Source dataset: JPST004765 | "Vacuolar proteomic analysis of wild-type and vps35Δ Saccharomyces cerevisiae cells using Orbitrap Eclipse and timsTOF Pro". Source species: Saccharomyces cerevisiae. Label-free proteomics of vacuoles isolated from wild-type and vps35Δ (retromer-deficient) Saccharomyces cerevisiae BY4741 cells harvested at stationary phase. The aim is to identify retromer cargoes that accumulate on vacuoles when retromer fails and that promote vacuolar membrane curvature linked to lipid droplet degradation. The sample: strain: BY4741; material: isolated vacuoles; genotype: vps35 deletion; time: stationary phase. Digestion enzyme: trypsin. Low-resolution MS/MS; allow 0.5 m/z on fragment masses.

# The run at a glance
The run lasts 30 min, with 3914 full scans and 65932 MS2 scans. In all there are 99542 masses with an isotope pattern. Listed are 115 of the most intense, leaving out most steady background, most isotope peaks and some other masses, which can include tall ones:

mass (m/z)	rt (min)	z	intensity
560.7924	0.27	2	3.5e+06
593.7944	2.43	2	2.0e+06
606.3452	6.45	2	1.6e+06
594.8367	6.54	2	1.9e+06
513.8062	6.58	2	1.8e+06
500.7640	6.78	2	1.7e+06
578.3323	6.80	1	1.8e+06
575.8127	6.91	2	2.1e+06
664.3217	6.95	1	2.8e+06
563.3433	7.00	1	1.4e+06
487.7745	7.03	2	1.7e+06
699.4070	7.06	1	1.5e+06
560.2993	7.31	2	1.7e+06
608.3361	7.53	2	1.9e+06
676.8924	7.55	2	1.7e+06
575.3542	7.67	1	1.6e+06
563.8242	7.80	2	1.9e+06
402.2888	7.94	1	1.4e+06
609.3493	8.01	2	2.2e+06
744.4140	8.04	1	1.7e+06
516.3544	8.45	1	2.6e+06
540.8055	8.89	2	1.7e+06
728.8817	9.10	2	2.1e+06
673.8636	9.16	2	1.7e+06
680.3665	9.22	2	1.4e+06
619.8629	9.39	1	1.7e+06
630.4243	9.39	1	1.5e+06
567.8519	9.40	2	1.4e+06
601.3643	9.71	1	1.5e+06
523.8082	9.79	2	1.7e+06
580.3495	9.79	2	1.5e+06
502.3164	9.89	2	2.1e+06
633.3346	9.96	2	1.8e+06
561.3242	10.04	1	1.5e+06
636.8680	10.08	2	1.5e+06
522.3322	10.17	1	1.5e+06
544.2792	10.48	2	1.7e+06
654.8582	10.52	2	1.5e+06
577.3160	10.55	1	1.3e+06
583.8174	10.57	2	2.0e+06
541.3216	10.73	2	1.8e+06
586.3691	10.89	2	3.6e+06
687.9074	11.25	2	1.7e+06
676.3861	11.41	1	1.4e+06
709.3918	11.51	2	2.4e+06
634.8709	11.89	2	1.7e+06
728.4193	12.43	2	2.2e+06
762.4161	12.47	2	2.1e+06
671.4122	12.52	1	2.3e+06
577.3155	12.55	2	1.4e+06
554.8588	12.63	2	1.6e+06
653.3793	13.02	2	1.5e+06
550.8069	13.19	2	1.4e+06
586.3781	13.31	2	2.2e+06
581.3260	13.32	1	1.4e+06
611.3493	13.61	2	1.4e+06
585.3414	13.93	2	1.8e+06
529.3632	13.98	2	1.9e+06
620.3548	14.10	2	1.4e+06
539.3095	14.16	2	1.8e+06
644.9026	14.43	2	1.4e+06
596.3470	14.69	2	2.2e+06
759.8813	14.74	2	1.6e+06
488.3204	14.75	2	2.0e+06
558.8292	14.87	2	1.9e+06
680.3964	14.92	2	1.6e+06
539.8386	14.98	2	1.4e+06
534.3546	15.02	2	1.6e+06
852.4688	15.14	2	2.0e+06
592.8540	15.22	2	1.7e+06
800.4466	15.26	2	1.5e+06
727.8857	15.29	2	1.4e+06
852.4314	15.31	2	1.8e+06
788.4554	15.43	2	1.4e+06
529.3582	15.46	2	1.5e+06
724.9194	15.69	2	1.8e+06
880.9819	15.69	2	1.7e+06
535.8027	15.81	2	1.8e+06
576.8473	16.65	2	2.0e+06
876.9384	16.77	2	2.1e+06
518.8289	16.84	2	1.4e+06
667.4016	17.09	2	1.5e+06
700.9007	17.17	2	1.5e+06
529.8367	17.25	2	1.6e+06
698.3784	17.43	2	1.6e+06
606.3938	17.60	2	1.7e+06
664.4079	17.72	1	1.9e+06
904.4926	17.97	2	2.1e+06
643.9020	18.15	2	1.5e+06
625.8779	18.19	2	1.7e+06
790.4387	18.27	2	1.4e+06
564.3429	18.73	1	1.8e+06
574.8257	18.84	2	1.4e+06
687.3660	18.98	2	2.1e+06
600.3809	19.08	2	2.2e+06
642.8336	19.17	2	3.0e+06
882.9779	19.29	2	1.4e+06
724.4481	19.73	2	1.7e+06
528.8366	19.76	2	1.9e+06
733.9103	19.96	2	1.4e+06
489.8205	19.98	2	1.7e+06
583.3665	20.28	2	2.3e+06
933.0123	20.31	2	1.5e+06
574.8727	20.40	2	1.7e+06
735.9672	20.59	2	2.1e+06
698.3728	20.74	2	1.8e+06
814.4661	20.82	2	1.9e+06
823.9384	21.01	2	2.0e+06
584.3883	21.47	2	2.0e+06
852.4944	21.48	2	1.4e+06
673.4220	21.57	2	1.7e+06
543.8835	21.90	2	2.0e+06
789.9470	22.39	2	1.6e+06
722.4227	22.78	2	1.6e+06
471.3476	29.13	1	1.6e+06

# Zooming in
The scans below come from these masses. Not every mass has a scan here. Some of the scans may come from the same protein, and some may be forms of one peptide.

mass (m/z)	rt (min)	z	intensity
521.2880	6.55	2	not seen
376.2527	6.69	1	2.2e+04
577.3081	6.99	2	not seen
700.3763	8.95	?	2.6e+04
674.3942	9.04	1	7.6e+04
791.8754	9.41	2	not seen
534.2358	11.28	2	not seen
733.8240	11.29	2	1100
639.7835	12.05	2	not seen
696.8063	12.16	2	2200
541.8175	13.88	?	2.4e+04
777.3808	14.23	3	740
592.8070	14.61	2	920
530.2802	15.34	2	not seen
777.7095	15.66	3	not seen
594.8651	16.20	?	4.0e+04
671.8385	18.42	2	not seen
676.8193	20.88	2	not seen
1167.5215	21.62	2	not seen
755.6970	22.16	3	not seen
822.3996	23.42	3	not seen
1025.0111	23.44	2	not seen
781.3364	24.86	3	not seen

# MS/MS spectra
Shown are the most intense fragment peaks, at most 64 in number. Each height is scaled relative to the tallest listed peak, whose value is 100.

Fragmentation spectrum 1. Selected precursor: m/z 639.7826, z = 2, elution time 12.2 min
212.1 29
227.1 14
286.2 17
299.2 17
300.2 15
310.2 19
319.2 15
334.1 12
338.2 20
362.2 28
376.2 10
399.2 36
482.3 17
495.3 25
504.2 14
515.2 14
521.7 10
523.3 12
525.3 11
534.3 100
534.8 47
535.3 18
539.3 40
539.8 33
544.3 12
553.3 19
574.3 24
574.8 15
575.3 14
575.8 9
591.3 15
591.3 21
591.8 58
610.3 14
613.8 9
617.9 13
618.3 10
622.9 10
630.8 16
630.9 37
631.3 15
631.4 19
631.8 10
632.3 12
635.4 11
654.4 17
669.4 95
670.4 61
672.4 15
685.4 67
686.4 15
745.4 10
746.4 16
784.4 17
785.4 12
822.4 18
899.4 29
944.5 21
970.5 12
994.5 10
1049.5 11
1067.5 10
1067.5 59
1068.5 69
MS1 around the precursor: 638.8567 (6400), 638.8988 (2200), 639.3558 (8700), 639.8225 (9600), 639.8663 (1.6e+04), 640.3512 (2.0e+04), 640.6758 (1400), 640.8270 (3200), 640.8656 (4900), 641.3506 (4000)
Peptide call: PNPADDPDFYK
Probability: 99%
Marked peaks:
b2 212.1
y2 310.2
b4-H2O 362.2
b5 495.3
y9^2 534.3
y10^2 591.3
b6 610.3
precursor-H2O^2 630.9
y5 669.4
y6 784.4
b8 822.4
y7 899.4
y8 970.5
y9-H2O 1049.5
y9 1067.5

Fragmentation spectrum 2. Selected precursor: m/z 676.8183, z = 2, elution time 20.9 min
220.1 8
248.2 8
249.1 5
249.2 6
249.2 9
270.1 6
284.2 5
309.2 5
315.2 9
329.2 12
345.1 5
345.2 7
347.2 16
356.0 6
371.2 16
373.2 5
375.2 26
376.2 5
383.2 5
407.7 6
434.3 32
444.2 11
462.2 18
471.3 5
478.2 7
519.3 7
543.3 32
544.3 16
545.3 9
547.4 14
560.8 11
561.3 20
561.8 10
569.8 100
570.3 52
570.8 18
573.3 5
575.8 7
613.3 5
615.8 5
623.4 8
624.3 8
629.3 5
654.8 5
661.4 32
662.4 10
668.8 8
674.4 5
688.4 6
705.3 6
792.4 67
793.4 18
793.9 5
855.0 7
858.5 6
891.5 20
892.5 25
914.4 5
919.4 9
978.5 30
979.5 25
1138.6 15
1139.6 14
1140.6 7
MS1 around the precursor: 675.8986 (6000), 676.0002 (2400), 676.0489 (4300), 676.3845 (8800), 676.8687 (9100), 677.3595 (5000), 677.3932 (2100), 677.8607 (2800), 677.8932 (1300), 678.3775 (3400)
Peptide call: DVC[Carbamidomethyl]SVMNIWTK
Probability: 99%
Marked peaks:
y2 248.2
a3 347.2
b3 375.2
b3 iso1 376.2
y3 434.3
b4-H2O 444.2
b4 462.2
b5-H2O 543.3
y4 547.4
y9-H2O^2 560.8
b5 561.3
y9^2 569.8
y5 661.4
y5 iso1 662.4
b6-H2O 674.4
y6 792.4
y6 iso1 793.4
y7 891.5
b8 919.4
y8 978.5
y9 1138.6

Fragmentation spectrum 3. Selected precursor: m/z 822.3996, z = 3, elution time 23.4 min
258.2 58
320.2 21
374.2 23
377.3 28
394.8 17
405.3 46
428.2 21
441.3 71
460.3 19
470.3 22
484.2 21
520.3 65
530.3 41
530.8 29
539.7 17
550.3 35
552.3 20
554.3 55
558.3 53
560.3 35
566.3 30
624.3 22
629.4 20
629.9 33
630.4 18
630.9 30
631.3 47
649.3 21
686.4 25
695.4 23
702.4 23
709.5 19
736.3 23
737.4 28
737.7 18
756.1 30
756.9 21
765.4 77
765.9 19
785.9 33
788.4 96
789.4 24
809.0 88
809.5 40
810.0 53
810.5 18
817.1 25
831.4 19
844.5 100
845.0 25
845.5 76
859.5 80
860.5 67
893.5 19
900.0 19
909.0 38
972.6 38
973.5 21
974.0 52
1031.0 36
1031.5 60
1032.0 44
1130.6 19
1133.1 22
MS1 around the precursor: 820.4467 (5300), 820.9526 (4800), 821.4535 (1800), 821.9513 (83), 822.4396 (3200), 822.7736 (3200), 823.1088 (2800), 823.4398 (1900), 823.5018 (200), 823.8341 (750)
Peptide call: SLGFDEEASGTLGAASLASFLHER
Probability: 99%
Marked peaks:
b3 258.2
a4 377.3
y6^2 394.8
b4 405.3
y3 441.3
b5 520.3
y9^2 530.3
y16^3 539.7
y4 554.3
y12^2 629.9
b6-H2O 631.3
b6 649.3
y13^2 686.4
y22^3 756.1
y15^2 765.4
y6 788.4
y6 iso1 789.4
y16^2 809.0
b8-H2O 831.4
y17^2 844.5
y7 859.5
y18-H2O^2 900.0
y18^2 909.0
y8 972.6
y20^2 1031.0
y10 1130.6
y22^2 1133.1

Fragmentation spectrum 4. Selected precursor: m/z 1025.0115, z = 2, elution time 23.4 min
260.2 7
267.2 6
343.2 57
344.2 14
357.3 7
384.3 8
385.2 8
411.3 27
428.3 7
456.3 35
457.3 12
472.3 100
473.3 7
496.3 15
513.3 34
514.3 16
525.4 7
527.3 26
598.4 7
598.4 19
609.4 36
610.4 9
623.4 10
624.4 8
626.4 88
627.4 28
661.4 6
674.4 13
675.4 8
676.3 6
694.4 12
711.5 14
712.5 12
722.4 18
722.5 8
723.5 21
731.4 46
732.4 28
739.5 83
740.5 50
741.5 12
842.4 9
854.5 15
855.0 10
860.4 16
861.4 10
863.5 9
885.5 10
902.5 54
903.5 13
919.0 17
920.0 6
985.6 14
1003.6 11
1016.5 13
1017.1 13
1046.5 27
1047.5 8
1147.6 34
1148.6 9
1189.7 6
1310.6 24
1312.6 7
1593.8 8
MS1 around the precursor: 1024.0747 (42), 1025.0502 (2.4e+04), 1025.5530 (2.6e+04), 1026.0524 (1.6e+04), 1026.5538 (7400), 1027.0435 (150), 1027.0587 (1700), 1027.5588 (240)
Peptide call: VNELGLLYTWEGSDPDLK
Probability: 99%
Marked peaks:
y2 260.2
b3 343.2
y3-H2O 357.3
a4 428.3
b4 456.3
b4 iso1 457.3
y4 472.3
y4 iso1 473.3
b5-NH3 496.3
b5 513.3
a6 598.4
b6-NH3 609.4
b6-NH3 iso1 610.4
b6 626.4
b6 iso1 627.4
y6 674.4
a7 711.5
b7-NH3 722.4
y7 731.4
y7 iso1 732.4
b7 739.5
b7 iso1 740.5
y8-H2O 842.4
y8 860.4
y8 iso1 861.4
b8-NH3 885.5
b8 902.5
b8 iso1 903.5
b9-H2O 985.6
b9 1003.6
y9 1046.5
y9 iso1 1047.5
y10 1147.6
y10 iso1 1148.6
b10 1189.7
y11 1310.6
y14 1593.8

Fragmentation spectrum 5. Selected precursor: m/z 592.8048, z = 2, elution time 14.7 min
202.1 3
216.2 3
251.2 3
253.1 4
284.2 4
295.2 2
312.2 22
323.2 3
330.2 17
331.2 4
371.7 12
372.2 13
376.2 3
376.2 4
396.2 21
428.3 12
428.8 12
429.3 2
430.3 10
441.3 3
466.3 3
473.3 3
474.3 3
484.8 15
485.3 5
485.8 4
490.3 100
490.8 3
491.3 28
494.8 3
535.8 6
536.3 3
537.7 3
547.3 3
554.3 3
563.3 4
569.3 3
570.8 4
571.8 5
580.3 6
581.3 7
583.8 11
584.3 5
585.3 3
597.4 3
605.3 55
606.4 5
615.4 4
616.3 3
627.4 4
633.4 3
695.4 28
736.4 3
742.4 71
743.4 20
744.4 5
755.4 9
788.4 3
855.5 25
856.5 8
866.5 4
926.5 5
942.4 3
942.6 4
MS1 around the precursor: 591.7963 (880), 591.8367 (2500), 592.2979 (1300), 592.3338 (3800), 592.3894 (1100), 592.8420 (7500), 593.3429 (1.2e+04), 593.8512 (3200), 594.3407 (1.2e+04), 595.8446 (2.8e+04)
Peptide call: DTILHDPAFR
Probability: 99%
Marked peaks:
b3-H2O 312.2
b3 330.2
y6^2 371.7
y3-NH3 376.2
y7^2 428.3
y4-NH3 473.3
y8^2 484.8
y4 490.3
b5 580.3
precursor-H2O^2 583.8
y5 605.3
y5 iso1 606.4
b6 695.4
y6 742.4
y6 iso1 743.4
y7 855.5
y7 iso1 856.5

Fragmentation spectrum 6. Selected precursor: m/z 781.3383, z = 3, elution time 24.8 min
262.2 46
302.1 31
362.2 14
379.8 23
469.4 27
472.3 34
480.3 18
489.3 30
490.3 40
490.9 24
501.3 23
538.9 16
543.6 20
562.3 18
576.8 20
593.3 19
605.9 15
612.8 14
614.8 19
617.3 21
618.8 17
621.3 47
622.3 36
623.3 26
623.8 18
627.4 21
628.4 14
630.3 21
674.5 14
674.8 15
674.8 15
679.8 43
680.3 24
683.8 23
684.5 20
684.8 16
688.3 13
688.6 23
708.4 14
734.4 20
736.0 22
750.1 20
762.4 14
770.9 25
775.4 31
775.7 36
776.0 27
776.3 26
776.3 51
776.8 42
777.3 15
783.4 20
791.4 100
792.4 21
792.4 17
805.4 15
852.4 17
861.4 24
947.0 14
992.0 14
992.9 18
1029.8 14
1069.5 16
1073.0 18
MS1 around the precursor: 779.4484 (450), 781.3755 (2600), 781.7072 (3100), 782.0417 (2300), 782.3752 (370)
Peptide call: YGDDGIYSIIDEGEGIMEVDK + an aluminium ion in place of three protons (+23.958 Da) (site open)
Probability: 90%
Marked peaks:
y2 262.2
y4-H2O 472.3
y4 490.3
y9^2 501.3
a6 593.3
y5 or b6 621.3
y12^2 679.8
y6 734.4
precursor-H2O^3 775.7
b14^2 776.3
y7 791.4
y7 iso1 792.4
b16-H2O^2 or y15-H2O^2 852.4
y15^2 or b16^2 861.4

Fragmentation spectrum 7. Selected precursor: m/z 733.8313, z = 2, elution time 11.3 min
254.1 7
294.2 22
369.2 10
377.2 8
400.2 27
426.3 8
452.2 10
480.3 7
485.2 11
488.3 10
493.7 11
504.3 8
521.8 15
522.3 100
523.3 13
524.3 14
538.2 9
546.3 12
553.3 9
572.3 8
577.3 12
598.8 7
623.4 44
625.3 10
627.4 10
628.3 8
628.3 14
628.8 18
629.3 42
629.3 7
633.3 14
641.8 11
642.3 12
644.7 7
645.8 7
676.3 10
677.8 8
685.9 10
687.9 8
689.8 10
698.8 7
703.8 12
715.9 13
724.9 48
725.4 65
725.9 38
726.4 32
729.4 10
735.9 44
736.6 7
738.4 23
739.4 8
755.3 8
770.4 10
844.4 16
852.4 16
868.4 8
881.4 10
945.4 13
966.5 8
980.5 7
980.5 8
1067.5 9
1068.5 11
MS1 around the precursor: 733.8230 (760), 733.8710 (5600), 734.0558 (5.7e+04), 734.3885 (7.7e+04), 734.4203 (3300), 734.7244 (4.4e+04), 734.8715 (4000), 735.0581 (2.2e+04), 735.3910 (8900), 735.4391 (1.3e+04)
Peptide call: PSSQSQNDTPMFK
Probability: 99%
Marked peaks:
b3-H2O 254.1
y2 294.2
b4 400.2
y4-H2O 504.3
y4 522.3
y4 iso1 523.3
y5 623.4
y11^2 641.8
precursor-H2O^2 724.9
b7 729.4
y6 738.4
y6 iso1 739.4
b8 844.4
y7 852.4
b9 945.4
y8 980.5
y9 1067.5

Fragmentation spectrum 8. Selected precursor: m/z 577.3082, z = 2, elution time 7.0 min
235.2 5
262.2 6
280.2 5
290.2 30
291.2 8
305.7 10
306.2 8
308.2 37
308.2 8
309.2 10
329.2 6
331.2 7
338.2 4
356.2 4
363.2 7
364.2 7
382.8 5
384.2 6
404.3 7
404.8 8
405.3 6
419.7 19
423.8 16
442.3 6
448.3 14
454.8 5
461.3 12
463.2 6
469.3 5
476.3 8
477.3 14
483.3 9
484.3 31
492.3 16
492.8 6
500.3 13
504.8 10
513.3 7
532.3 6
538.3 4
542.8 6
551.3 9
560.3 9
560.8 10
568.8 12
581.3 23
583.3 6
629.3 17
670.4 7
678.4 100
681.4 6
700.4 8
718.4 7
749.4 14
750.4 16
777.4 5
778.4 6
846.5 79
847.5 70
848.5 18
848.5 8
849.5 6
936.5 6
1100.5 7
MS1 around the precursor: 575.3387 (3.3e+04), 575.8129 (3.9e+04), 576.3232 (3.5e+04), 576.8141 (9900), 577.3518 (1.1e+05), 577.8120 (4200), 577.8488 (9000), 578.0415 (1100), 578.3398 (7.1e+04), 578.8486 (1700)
Peptide call: GLHPAPPHEAK
Probability: 99%
Marked peaks:
a3 280.2
b3-H2O 290.2
b3 308.2
y3-H2O 329.2
b4 405.3
y8^2 423.8
a5 448.3
b5 476.3
y9-H2O^2 483.3
y4 484.3
y9^2 492.3
y5 581.3
b7 670.4
y6 678.4
y7 749.4
y8 846.5
b9 936.5

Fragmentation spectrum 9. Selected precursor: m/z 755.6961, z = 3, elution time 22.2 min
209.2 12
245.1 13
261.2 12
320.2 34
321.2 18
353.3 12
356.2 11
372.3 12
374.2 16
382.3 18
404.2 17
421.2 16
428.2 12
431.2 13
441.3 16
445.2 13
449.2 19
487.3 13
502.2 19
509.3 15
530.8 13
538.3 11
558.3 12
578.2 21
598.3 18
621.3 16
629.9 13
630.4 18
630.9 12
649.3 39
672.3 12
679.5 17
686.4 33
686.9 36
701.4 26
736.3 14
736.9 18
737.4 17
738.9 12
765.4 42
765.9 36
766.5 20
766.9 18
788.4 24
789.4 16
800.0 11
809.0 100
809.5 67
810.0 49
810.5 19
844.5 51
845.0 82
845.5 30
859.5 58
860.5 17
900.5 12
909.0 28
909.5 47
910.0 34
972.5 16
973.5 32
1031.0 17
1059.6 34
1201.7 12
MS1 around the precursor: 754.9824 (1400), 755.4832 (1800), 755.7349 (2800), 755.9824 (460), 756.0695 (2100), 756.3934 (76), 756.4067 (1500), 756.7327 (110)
Relative to scan 3, the neutral mass is about 200.11 Da lighter. The peaks in common include scan 3's y8, y12^2, y13^2, y15^2, y16^2, y17^2, y18^2 and y20^2. Shifted by that mass: scan 3's b5 to 320.2 (b3 here), b6 to 449.2 (b4 here).
Peptide call: GFDEEASGTLGAASLASFLHER
Probability: 99%
Marked peaks:
b3 320.2
a4 421.2
b4-H2O 431.2
y3 441.3
b4 449.2
b5 578.2
y12^2 629.9
b6 649.3
y13^2 686.4
y5 701.4
b7 736.3
y14^2 or y21^3 736.9
y15^2 765.4
y6 788.4
y6 iso1 789.4
y16-H2O^2 800.0
y16^2 809.0
y17^2 844.5
y7 859.5
y7 iso1 860.5
y18^2 909.0
y8 972.5
y19^2 973.5
y20^2 1031.0
y9 1059.6
y11 1201.7

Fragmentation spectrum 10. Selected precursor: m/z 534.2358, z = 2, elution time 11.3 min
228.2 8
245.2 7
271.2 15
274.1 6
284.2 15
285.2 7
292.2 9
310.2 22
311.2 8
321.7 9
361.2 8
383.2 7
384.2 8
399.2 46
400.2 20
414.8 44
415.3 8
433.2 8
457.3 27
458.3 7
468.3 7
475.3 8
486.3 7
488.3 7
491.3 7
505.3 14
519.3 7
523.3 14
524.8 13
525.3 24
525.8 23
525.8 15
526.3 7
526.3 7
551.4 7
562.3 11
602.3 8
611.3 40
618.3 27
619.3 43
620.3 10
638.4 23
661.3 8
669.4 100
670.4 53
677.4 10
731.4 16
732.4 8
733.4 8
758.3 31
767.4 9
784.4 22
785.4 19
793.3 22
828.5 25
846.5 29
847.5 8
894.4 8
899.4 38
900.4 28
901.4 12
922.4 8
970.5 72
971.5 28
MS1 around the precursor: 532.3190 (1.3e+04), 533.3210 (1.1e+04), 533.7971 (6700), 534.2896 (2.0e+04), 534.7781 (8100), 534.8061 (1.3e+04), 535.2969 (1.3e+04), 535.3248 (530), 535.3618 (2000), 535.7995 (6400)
Compared with scan 1, this peptide measures about 211.09 Da lighter. Shared peaks include that scan's y2, y5, y6, y7 and y8. Shifted by that mass: scan 1's b5 to 284.2 (b3 here), b6 to 399.2 (b4 here), b8 to 611.3 (b6 here).
Peptide call: PADDPDFYK
Probability: 99%
Marked peaks:
b3 284.2
y2-H2O 292.2
y2 310.2
b4 399.2
y3 457.3
y3 iso1 458.3
a5 468.3
precursor-H2O^2 525.3
b6 611.3
y5 669.4
y5 iso1 670.4
b7 758.3
y6 784.4
y7 899.4
y7 iso1 900.4
y8 970.5
y8 iso1 971.5

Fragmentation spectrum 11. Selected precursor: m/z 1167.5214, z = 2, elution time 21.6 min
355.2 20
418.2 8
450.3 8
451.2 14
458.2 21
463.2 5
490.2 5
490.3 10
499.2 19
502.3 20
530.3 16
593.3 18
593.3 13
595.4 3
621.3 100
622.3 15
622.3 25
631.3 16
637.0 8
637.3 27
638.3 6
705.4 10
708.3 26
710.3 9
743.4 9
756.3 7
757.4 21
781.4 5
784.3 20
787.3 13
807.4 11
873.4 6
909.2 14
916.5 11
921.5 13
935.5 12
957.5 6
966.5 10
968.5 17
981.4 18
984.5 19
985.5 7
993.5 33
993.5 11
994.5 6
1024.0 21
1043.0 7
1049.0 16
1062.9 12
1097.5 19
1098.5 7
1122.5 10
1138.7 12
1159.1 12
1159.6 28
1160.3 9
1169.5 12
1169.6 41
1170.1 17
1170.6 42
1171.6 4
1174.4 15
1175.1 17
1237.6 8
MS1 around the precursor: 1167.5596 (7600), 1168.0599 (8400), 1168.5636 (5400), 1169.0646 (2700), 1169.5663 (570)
Peptide call: YGDDGIYSIIDEGEGIM[Oxidation]EVDK
Probability: 99%
Marked peaks:
b4 451.2
y4 490.3
a6 593.3
b6 621.3
b6 iso1 622.3
y5 637.3
y5 iso1 638.3
a7 756.3
b7 784.3
y7 807.4
b9-H2O 966.5
b9 984.5
b9 iso1 985.5
y9 993.5
b10 1097.5
b10 iso1 1098.5
y10 1122.5
y11 1237.6

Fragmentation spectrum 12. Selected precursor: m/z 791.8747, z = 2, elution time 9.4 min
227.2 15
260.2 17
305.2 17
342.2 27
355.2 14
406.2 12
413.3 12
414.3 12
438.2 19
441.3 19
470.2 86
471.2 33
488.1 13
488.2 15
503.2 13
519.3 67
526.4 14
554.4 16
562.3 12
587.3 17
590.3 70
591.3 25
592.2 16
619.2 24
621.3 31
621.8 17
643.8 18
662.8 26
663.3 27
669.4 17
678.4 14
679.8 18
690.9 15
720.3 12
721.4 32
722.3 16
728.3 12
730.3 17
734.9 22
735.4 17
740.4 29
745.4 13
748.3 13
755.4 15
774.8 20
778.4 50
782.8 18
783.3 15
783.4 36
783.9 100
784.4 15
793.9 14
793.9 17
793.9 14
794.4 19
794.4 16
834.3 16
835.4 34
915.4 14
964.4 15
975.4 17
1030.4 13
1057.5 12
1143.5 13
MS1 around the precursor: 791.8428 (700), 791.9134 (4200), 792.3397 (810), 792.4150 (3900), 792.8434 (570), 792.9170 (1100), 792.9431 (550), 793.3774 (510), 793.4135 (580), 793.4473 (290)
Peptide call: NLNVINHNDDEASK
Probability: 90%
Marked peaks:
y3 305.2
b3 342.2
a4 413.3
b4 441.3
a5 526.4
b5 554.4
y11^2 621.3
y12^2 678.4
y13^2 734.9
y7 778.4
precursor-H2O^2 782.8
y8 915.4

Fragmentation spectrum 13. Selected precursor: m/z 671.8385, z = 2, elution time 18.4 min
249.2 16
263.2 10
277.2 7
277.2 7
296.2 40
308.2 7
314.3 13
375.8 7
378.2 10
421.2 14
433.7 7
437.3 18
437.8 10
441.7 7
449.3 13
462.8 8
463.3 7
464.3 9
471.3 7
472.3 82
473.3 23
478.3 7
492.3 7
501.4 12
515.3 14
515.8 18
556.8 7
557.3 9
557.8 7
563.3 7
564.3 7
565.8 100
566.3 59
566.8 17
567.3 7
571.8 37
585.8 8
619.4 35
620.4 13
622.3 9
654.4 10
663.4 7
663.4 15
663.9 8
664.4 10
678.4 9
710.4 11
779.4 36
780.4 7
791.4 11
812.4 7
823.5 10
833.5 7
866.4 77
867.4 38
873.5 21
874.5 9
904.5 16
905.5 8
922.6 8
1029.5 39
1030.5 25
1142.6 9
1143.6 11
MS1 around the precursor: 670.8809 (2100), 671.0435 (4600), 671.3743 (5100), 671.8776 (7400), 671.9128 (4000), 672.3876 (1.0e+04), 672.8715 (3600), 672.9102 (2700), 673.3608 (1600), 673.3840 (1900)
Peptide call: VTLYSC[Carbamidomethyl]FPIDK
Probability: 99%
Marked peaks:
b3-H2O 296.2
b3 314.3
y7^2 433.7
a4 449.3
y4 472.3
y4 iso1 473.3
y8^2 515.3
b5 564.3
y9^2 571.8
y5 619.4
y5 iso1 620.4
y10^2 622.3
y6 779.4
y6 iso1 780.4
y7 866.4
y7 iso1 867.4
y8 1029.5
y8 iso1 1030.5
y9 1142.6

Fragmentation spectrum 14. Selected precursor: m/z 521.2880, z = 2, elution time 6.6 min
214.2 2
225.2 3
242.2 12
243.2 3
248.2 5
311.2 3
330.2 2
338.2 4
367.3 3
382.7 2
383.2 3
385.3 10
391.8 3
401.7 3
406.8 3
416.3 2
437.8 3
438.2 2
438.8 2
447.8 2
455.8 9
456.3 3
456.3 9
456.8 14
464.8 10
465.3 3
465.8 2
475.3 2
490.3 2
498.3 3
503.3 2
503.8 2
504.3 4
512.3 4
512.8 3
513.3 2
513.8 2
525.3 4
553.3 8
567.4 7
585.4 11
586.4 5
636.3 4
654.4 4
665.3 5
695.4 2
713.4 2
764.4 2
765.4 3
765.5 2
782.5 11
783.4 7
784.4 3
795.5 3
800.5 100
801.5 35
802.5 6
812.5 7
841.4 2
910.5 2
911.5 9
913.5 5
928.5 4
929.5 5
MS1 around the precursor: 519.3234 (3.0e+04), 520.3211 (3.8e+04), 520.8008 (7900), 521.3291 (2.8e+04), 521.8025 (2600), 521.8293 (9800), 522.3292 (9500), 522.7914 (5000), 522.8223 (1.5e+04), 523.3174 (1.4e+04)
Peptide call: LQSQSLHTK
Probability: 99%
Marked peaks:
a2 214.2
b2-NH3 225.2
b2 242.2
y2 248.2
b3-H2O 311.2
y3-H2O 367.3
y3 385.3
y8-H2O^2 455.8
y8^2 464.8
y4 498.3
y5-H2O 567.4
y5 585.4
y5 iso1 586.4
y6-H2O 695.4
y6 713.4
y7-H2O 782.5
y7 800.5
y7 iso1 801.5
y8-H2O 910.5
y8-NH3 911.5
y8 928.5

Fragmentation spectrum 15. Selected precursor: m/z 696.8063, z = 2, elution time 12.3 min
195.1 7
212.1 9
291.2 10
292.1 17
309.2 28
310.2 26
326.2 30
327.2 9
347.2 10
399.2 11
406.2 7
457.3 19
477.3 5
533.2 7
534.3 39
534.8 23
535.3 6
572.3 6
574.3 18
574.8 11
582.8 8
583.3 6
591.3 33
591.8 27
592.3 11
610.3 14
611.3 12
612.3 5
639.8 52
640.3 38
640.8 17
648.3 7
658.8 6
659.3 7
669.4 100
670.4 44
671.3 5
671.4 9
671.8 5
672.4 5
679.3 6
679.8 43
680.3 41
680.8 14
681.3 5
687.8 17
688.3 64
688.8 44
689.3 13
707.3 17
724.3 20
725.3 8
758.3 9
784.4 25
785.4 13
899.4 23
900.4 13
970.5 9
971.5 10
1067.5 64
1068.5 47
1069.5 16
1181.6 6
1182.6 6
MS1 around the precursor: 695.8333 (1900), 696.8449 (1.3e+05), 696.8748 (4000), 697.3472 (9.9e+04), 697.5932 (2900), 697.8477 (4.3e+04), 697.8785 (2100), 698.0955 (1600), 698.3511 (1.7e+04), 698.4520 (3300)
Relative to scan 1, the neutral mass is about 114.05 Da heavier. Recurring here: scan 1's y2, y5, y6, y7, y8, y9 and y9^2. Moved by the same mass: that scan's b2 to 326.2 (b3 here), b6 to 724.3 (b7 here).
Peptide call: NPNPADDPDFYK
Probability: 99%
Marked peaks:
b2-NH3 195.1
b2 212.1
y2-H2O 292.1
b3-NH3 309.2
y2 310.2
b3 326.2
b4-NH3 406.2
y3 457.3
b5-NH3 477.3
y9^2 534.3
y4 572.3
y10^2 or b6-H2O 591.3
y11^2 639.8
y5 669.4
y5 iso1 670.4
precursor-H2O^2 687.8
b7-NH3 707.3
b7 724.3
b7 iso1 725.3
y6 784.4
y6 iso1 785.4
y7 899.4
y7 iso1 900.4
y8 970.5
y9 1067.5
y9 iso1 1068.5
y10 1181.6

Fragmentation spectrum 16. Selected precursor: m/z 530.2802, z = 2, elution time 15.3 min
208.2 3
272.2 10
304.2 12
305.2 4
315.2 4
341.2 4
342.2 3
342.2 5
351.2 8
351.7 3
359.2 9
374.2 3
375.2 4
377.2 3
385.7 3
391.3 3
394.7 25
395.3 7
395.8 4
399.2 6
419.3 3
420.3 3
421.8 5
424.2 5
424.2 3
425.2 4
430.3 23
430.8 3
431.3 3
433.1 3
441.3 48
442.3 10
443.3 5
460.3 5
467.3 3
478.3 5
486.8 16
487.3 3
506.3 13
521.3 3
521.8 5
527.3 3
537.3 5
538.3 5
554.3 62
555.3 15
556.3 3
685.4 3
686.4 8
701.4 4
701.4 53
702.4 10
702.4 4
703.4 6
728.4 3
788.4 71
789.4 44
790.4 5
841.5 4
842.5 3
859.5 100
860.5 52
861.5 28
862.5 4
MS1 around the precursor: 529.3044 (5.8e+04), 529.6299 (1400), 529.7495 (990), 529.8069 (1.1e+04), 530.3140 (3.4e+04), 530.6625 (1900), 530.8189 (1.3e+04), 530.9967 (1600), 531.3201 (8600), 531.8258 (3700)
Compared with scan 9, this peptide measures about 1205.52 Da lighter. Recurring here: that scan's y3, y5, y6 and y7.
Peptide call: SLASFLHER
Probability: 99%
Marked peaks:
b3 272.2
y2 304.2
b4-H2O 341.2
b4 359.2
y6^2 394.7
y3-NH3 424.2
y7^2 430.3
y3 441.3
y3 iso1 442.3
y8^2 486.8
b5 506.3
y4-NH3 537.3
y4 554.3
y4 iso1 555.3
y5 701.4
y5 iso1 702.4
a7 728.4
y6 788.4
y6 iso1 789.4
y7-H2O 841.5
y7 859.5
y7 iso1 860.5

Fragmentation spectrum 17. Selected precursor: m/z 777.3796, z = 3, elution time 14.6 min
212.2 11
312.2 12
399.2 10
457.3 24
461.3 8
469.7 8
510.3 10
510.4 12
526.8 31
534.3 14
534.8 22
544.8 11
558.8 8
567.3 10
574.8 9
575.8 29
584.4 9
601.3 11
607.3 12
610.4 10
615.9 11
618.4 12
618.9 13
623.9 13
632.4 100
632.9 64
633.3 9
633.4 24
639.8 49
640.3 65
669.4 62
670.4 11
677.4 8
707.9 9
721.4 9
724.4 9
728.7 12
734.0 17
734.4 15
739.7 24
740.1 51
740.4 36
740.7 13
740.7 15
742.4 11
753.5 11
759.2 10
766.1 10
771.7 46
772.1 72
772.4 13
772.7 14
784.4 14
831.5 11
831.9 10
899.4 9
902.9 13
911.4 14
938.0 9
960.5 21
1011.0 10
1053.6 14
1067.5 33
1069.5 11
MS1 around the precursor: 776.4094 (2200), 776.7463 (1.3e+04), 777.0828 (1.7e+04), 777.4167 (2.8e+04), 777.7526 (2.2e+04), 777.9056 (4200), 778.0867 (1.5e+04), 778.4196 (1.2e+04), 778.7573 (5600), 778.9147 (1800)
Relative to scan 15, this peptide measures about 937.52 Da heavier. Recurring here: scan 15's y3, y5, y6, y7, y9 and y11^2.
Peptide call: IPTVVQDK[Carbamidomethyl]NPNPADDPDFYK
Probability: 75%
Lower-ranked matches: other (25%)
Marked peaks:
b3 312.2
y3 457.3
b5 510.4
b9^2 or y13^3 526.8
b11^2 632.4
y11^2 639.8
y5 669.4
y5 iso1 670.4
y19^3 740.1
b7 753.5
precursor-H2O^3 771.7
y6 784.4
b15^2 831.5
y7 899.4
y16^2 960.5
b18^2 1011.0
y9 1067.5

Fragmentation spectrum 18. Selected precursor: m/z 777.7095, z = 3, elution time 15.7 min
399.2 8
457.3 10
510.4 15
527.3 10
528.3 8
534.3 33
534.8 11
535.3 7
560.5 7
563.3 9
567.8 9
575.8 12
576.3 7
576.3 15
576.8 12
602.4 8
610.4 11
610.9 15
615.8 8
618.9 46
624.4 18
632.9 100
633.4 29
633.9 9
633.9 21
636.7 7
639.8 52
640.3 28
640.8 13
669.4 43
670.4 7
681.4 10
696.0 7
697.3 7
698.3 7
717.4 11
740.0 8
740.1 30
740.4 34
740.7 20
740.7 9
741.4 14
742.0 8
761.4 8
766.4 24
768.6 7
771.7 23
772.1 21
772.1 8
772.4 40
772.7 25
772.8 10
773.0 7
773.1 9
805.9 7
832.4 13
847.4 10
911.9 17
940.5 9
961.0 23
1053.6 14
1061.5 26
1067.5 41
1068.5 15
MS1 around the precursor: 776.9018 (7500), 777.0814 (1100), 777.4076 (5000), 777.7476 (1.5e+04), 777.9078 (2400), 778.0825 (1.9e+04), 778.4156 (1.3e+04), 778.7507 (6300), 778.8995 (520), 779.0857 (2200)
Peptide call: IPTVVQDK[Carboxymethyl]NPNPADDPDFYK
Probability: 40%
Lower-ranked matches: other (60%)
Marked peaks:
y3 457.3
b5 510.4
b9^2 or y13^3 527.3
y9^2 534.3
b10^2 575.8
b11^2 632.9
y11^2 639.8
y5 669.4
y5 iso1 670.4
b12^2 681.4
y19^3 740.4
precursor-H2O^3 772.1
y14^2 847.4
y16^2 961.0
b9 1053.6
y9 1067.5
y9 iso1 1068.5

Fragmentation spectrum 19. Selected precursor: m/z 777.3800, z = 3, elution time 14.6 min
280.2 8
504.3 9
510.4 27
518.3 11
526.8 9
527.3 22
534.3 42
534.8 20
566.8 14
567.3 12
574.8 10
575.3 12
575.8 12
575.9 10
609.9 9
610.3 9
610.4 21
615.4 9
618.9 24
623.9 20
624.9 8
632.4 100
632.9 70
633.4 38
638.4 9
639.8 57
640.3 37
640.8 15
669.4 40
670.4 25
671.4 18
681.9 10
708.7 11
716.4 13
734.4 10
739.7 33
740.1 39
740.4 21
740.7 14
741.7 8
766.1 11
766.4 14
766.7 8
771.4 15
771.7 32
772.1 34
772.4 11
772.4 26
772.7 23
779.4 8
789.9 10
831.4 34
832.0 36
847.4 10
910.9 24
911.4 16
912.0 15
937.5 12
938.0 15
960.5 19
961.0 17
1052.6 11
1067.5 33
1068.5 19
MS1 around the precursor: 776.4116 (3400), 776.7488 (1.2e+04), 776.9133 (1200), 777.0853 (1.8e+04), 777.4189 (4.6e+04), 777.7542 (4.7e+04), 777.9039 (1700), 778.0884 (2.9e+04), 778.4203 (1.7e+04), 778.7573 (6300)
Peptide call: IPTVVQDK[Carbamidomethyl]NPNPADDPDFYK
Probability: 35%
Lower-ranked matches: other (65%)
Marked peaks:
b5 510.4
b9^2 or y13^3 526.8
y9^2 534.3
b10^2 575.3
b11^2 632.4
b6 638.4
y11^2 639.8
y5 669.4
b13^2 716.4
y19^3 740.1
y6-H2O 766.4
precursor-H2O^3 771.7
b15^2 831.4
y15^2 910.9
b17^2 937.5
y16^2 960.5
b9 1052.6
y9 1067.5
y9 iso1 1068.5

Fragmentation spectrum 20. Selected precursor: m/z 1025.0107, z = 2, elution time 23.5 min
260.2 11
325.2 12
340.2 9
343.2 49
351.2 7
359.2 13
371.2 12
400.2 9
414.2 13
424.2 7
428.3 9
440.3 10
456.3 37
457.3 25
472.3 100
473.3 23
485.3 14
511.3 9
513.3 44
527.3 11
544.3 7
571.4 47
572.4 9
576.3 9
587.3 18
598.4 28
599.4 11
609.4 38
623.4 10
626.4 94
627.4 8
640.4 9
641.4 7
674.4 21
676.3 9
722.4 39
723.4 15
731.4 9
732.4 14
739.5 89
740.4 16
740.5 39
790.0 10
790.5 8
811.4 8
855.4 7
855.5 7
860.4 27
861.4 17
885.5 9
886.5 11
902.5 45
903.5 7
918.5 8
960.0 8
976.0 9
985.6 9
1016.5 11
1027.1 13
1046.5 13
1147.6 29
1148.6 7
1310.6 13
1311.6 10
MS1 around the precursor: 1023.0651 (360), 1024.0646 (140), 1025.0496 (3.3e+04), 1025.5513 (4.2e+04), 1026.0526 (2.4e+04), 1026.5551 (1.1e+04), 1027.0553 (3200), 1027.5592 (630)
The same precursor as scan 4 and at about the same time. Recurring here: that scan's y2, y4, y6, y7, y8, y9, y10 and y11.
Peptide call: VNELGLLYTWEGSDPDLK
Probability: 99%
Marked peaks:
y2 260.2
b3-H2O 325.2
b3 343.2
a4 428.3
b4 456.3
y4 472.3
y4 iso1 473.3
a5 485.3
b5 513.3
y5 587.3
a6 598.4
b6-NH3 609.4
b6 626.4
b6 iso1 627.4
y6 674.4
b7-NH3 722.4
b7-NH3 iso1 723.4
y7 731.4
b7 739.5
b7 iso1 740.4
y8 860.4
y8 iso1 861.4
b8-NH3 885.5
b8 902.5
b8 iso1 903.5
y16^2 918.5
b9-H2O 985.6
y9 1046.5
y10 1147.6
y10 iso1 1148.6
y11 1310.6
y11 iso1 1311.6

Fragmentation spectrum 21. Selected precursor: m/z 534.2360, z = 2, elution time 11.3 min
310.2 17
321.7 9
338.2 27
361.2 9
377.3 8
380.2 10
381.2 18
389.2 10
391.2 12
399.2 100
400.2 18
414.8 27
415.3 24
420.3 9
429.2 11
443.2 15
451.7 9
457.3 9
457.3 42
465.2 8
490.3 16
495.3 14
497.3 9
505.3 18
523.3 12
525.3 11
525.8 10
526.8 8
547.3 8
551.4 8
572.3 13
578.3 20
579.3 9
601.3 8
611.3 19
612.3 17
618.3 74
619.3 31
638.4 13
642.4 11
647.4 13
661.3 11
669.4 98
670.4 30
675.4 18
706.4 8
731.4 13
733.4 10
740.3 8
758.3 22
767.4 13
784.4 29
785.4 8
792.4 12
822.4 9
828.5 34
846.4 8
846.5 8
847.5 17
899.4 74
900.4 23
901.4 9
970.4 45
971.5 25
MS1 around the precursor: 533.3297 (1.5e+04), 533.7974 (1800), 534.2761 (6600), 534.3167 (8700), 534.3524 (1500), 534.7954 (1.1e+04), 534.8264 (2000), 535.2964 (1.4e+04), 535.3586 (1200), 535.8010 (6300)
The same precursor as scan 10 and at about the same time. Recurring here: scan 10's b6, b7, y2, y3, y5, y6, y7 and y8.
Peptide call: PADDPDFYK
Probability: 99%
Marked peaks:
y2 310.2
b4-H2O 381.2
b4 399.2
b4 iso1 400.2
y3 457.3
precursor-H2O^2 525.3
y4 572.3
b6 611.3
y5 669.4
y5 iso1 670.4
b7-H2O 740.3
b7 758.3
y6 784.4
y6 iso1 785.4
y7 899.4
y7 iso1 900.4
y8 970.4
y8 iso1 971.5

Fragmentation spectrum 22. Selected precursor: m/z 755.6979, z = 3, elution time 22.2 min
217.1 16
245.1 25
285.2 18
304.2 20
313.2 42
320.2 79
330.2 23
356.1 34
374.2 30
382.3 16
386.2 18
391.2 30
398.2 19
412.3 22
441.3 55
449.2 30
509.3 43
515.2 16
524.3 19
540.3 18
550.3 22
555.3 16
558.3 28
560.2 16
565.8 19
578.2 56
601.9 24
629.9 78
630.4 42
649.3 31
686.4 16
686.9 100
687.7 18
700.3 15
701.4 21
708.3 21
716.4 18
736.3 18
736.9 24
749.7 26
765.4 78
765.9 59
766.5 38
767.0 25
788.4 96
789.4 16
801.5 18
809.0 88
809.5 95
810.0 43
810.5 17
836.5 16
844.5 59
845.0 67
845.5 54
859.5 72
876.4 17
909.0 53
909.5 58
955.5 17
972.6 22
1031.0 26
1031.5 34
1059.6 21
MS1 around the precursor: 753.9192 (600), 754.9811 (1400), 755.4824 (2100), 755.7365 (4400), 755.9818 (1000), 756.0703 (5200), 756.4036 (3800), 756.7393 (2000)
Same precursor as scan 9 and at about the same time. The peaks in common include that scan's y9, y12^2, y13^2, y15^2, y16^2, y17^2, y18^2 and y20^2.
Peptide call: GFDEEASGTLGAASLASFLHER
Probability: 99%
Marked peaks:
y2 304.2
b3 320.2
y3 441.3
b4 449.2
a5 550.3
b5-H2O 560.2
y10^2 565.8
b5 578.2
y12^2 629.9
b6 649.3
y13^2 686.4
y5 701.4
a7 708.3
b7 736.3
y14^2 or y21^3 736.9
precursor-H2O^3 749.7
y15^2 765.4
y6 788.4
y6 iso1 789.4
y16^2 809.0
y17^2 844.5
y7 859.5
b9-H2O 876.4
y18^2 909.0
y8-NH3 955.5
y8 972.6
y20^2 1031.0
y9 1059.6

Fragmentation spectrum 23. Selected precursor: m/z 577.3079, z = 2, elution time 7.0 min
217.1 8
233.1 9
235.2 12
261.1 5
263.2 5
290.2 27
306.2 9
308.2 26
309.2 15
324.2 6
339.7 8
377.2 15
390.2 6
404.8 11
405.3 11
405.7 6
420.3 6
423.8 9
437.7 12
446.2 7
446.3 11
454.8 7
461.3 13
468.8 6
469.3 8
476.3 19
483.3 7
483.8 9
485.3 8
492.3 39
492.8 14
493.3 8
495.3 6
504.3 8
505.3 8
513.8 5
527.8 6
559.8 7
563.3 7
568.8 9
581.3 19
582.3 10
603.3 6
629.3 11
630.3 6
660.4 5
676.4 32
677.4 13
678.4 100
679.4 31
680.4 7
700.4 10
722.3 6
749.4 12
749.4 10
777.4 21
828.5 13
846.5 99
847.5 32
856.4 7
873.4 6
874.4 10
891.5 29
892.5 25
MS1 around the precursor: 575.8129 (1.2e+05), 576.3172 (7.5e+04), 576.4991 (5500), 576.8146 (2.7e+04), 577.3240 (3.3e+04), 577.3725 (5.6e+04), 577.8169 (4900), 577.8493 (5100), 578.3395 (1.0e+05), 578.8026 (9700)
The same precursor as scan 8 and at about the same time. The peaks in common include scan 8's b4, b5, y5, y6, y7, y8, y8^2 and y9^2.
Peptide call: GLHPAPPHEAK
Probability: 99%
Marked peaks:
b3-H2O 290.2
b3 308.2
y6^2 339.7
a4 377.2
b4 405.3
y8^2 423.8
b5 476.3
y9^2 492.3
y5-H2O 563.3
y5 581.3
y6-H2O 660.4
y6 678.4
y6 iso1 679.4
y7 749.4
y8-H2O 828.5
y8 846.5
y8 iso1 847.5

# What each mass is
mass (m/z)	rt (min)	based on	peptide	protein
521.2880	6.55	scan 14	LQSQSLHTK	POM34
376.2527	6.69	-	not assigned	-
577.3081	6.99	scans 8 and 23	GLHPAPPHEAK	CPS1
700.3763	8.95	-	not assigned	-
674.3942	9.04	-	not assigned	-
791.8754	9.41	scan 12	NLNVINHNDDEASK	NUP100
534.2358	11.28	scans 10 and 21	PADDPDFYK	CPS1
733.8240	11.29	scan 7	PSSQSQNDTPMFK	POM34
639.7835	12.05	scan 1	PNPADDPDFYK	CPS1
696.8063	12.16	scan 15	NPNPADDPDFYK	CPS1
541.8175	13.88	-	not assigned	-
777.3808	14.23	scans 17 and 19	IPTVVQDK[Carbamidomethyl]NPNPADDPDFYK (uncertain)	CPS1, if the peptide is right
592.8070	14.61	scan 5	DTILHDPAFR	CPS1
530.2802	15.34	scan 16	SLASFLHER	CPS1
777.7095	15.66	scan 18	IPTVVQDK[Carboxymethyl]NPNPADDPDFYK (only a guess)	CPS1, if the peptide is right
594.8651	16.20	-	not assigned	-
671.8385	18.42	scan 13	VTLYSC[Carbamidomethyl]FPIDK	NUP100
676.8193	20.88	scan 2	DVC[Carbamidomethyl]SVMNIWTK	AAP1
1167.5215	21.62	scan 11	YGDDGIYSIIDEGEGIM[Oxidation]EVDK	CPS1
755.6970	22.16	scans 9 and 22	GFDEEASGTLGAASLASFLHER	CPS1
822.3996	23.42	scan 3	SLGFDEEASGTLGAASLASFLHER	CPS1
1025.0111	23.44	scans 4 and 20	VNELGLLYTWEGSDPDLK	CPS1
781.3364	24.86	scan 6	YGDDGIYSIIDEGEGIMEVDK with an aluminium ion in place of three protons (+23.958 Da); the site is not settled	CPS1

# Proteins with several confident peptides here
- Scans 1, 3, 4, 5, 6, 8, 9, 10, 11, 15, 16, 20, 21, 22 and 23: 10 peptides of Carboxypeptidase S (CPS1, P27614). These scans cover residues 39-49, 78-87, 108-119, 144-161 and 234-278 of its 576 residues. Scans 17, 18 and 19 may belong here too.
- Scans 7 and 14: 2 peptides of Nucleoporin POM34 (POM34, Q12445). These scans cover residues 26-38 and 237-245 of its 299 residues.
- Scans 12 and 13: 2 peptides of Nucleoporin NUP100/NSP100 (NUP100, Q02629). These scans cover residues 718-731 and 900-910 of its 959 residues.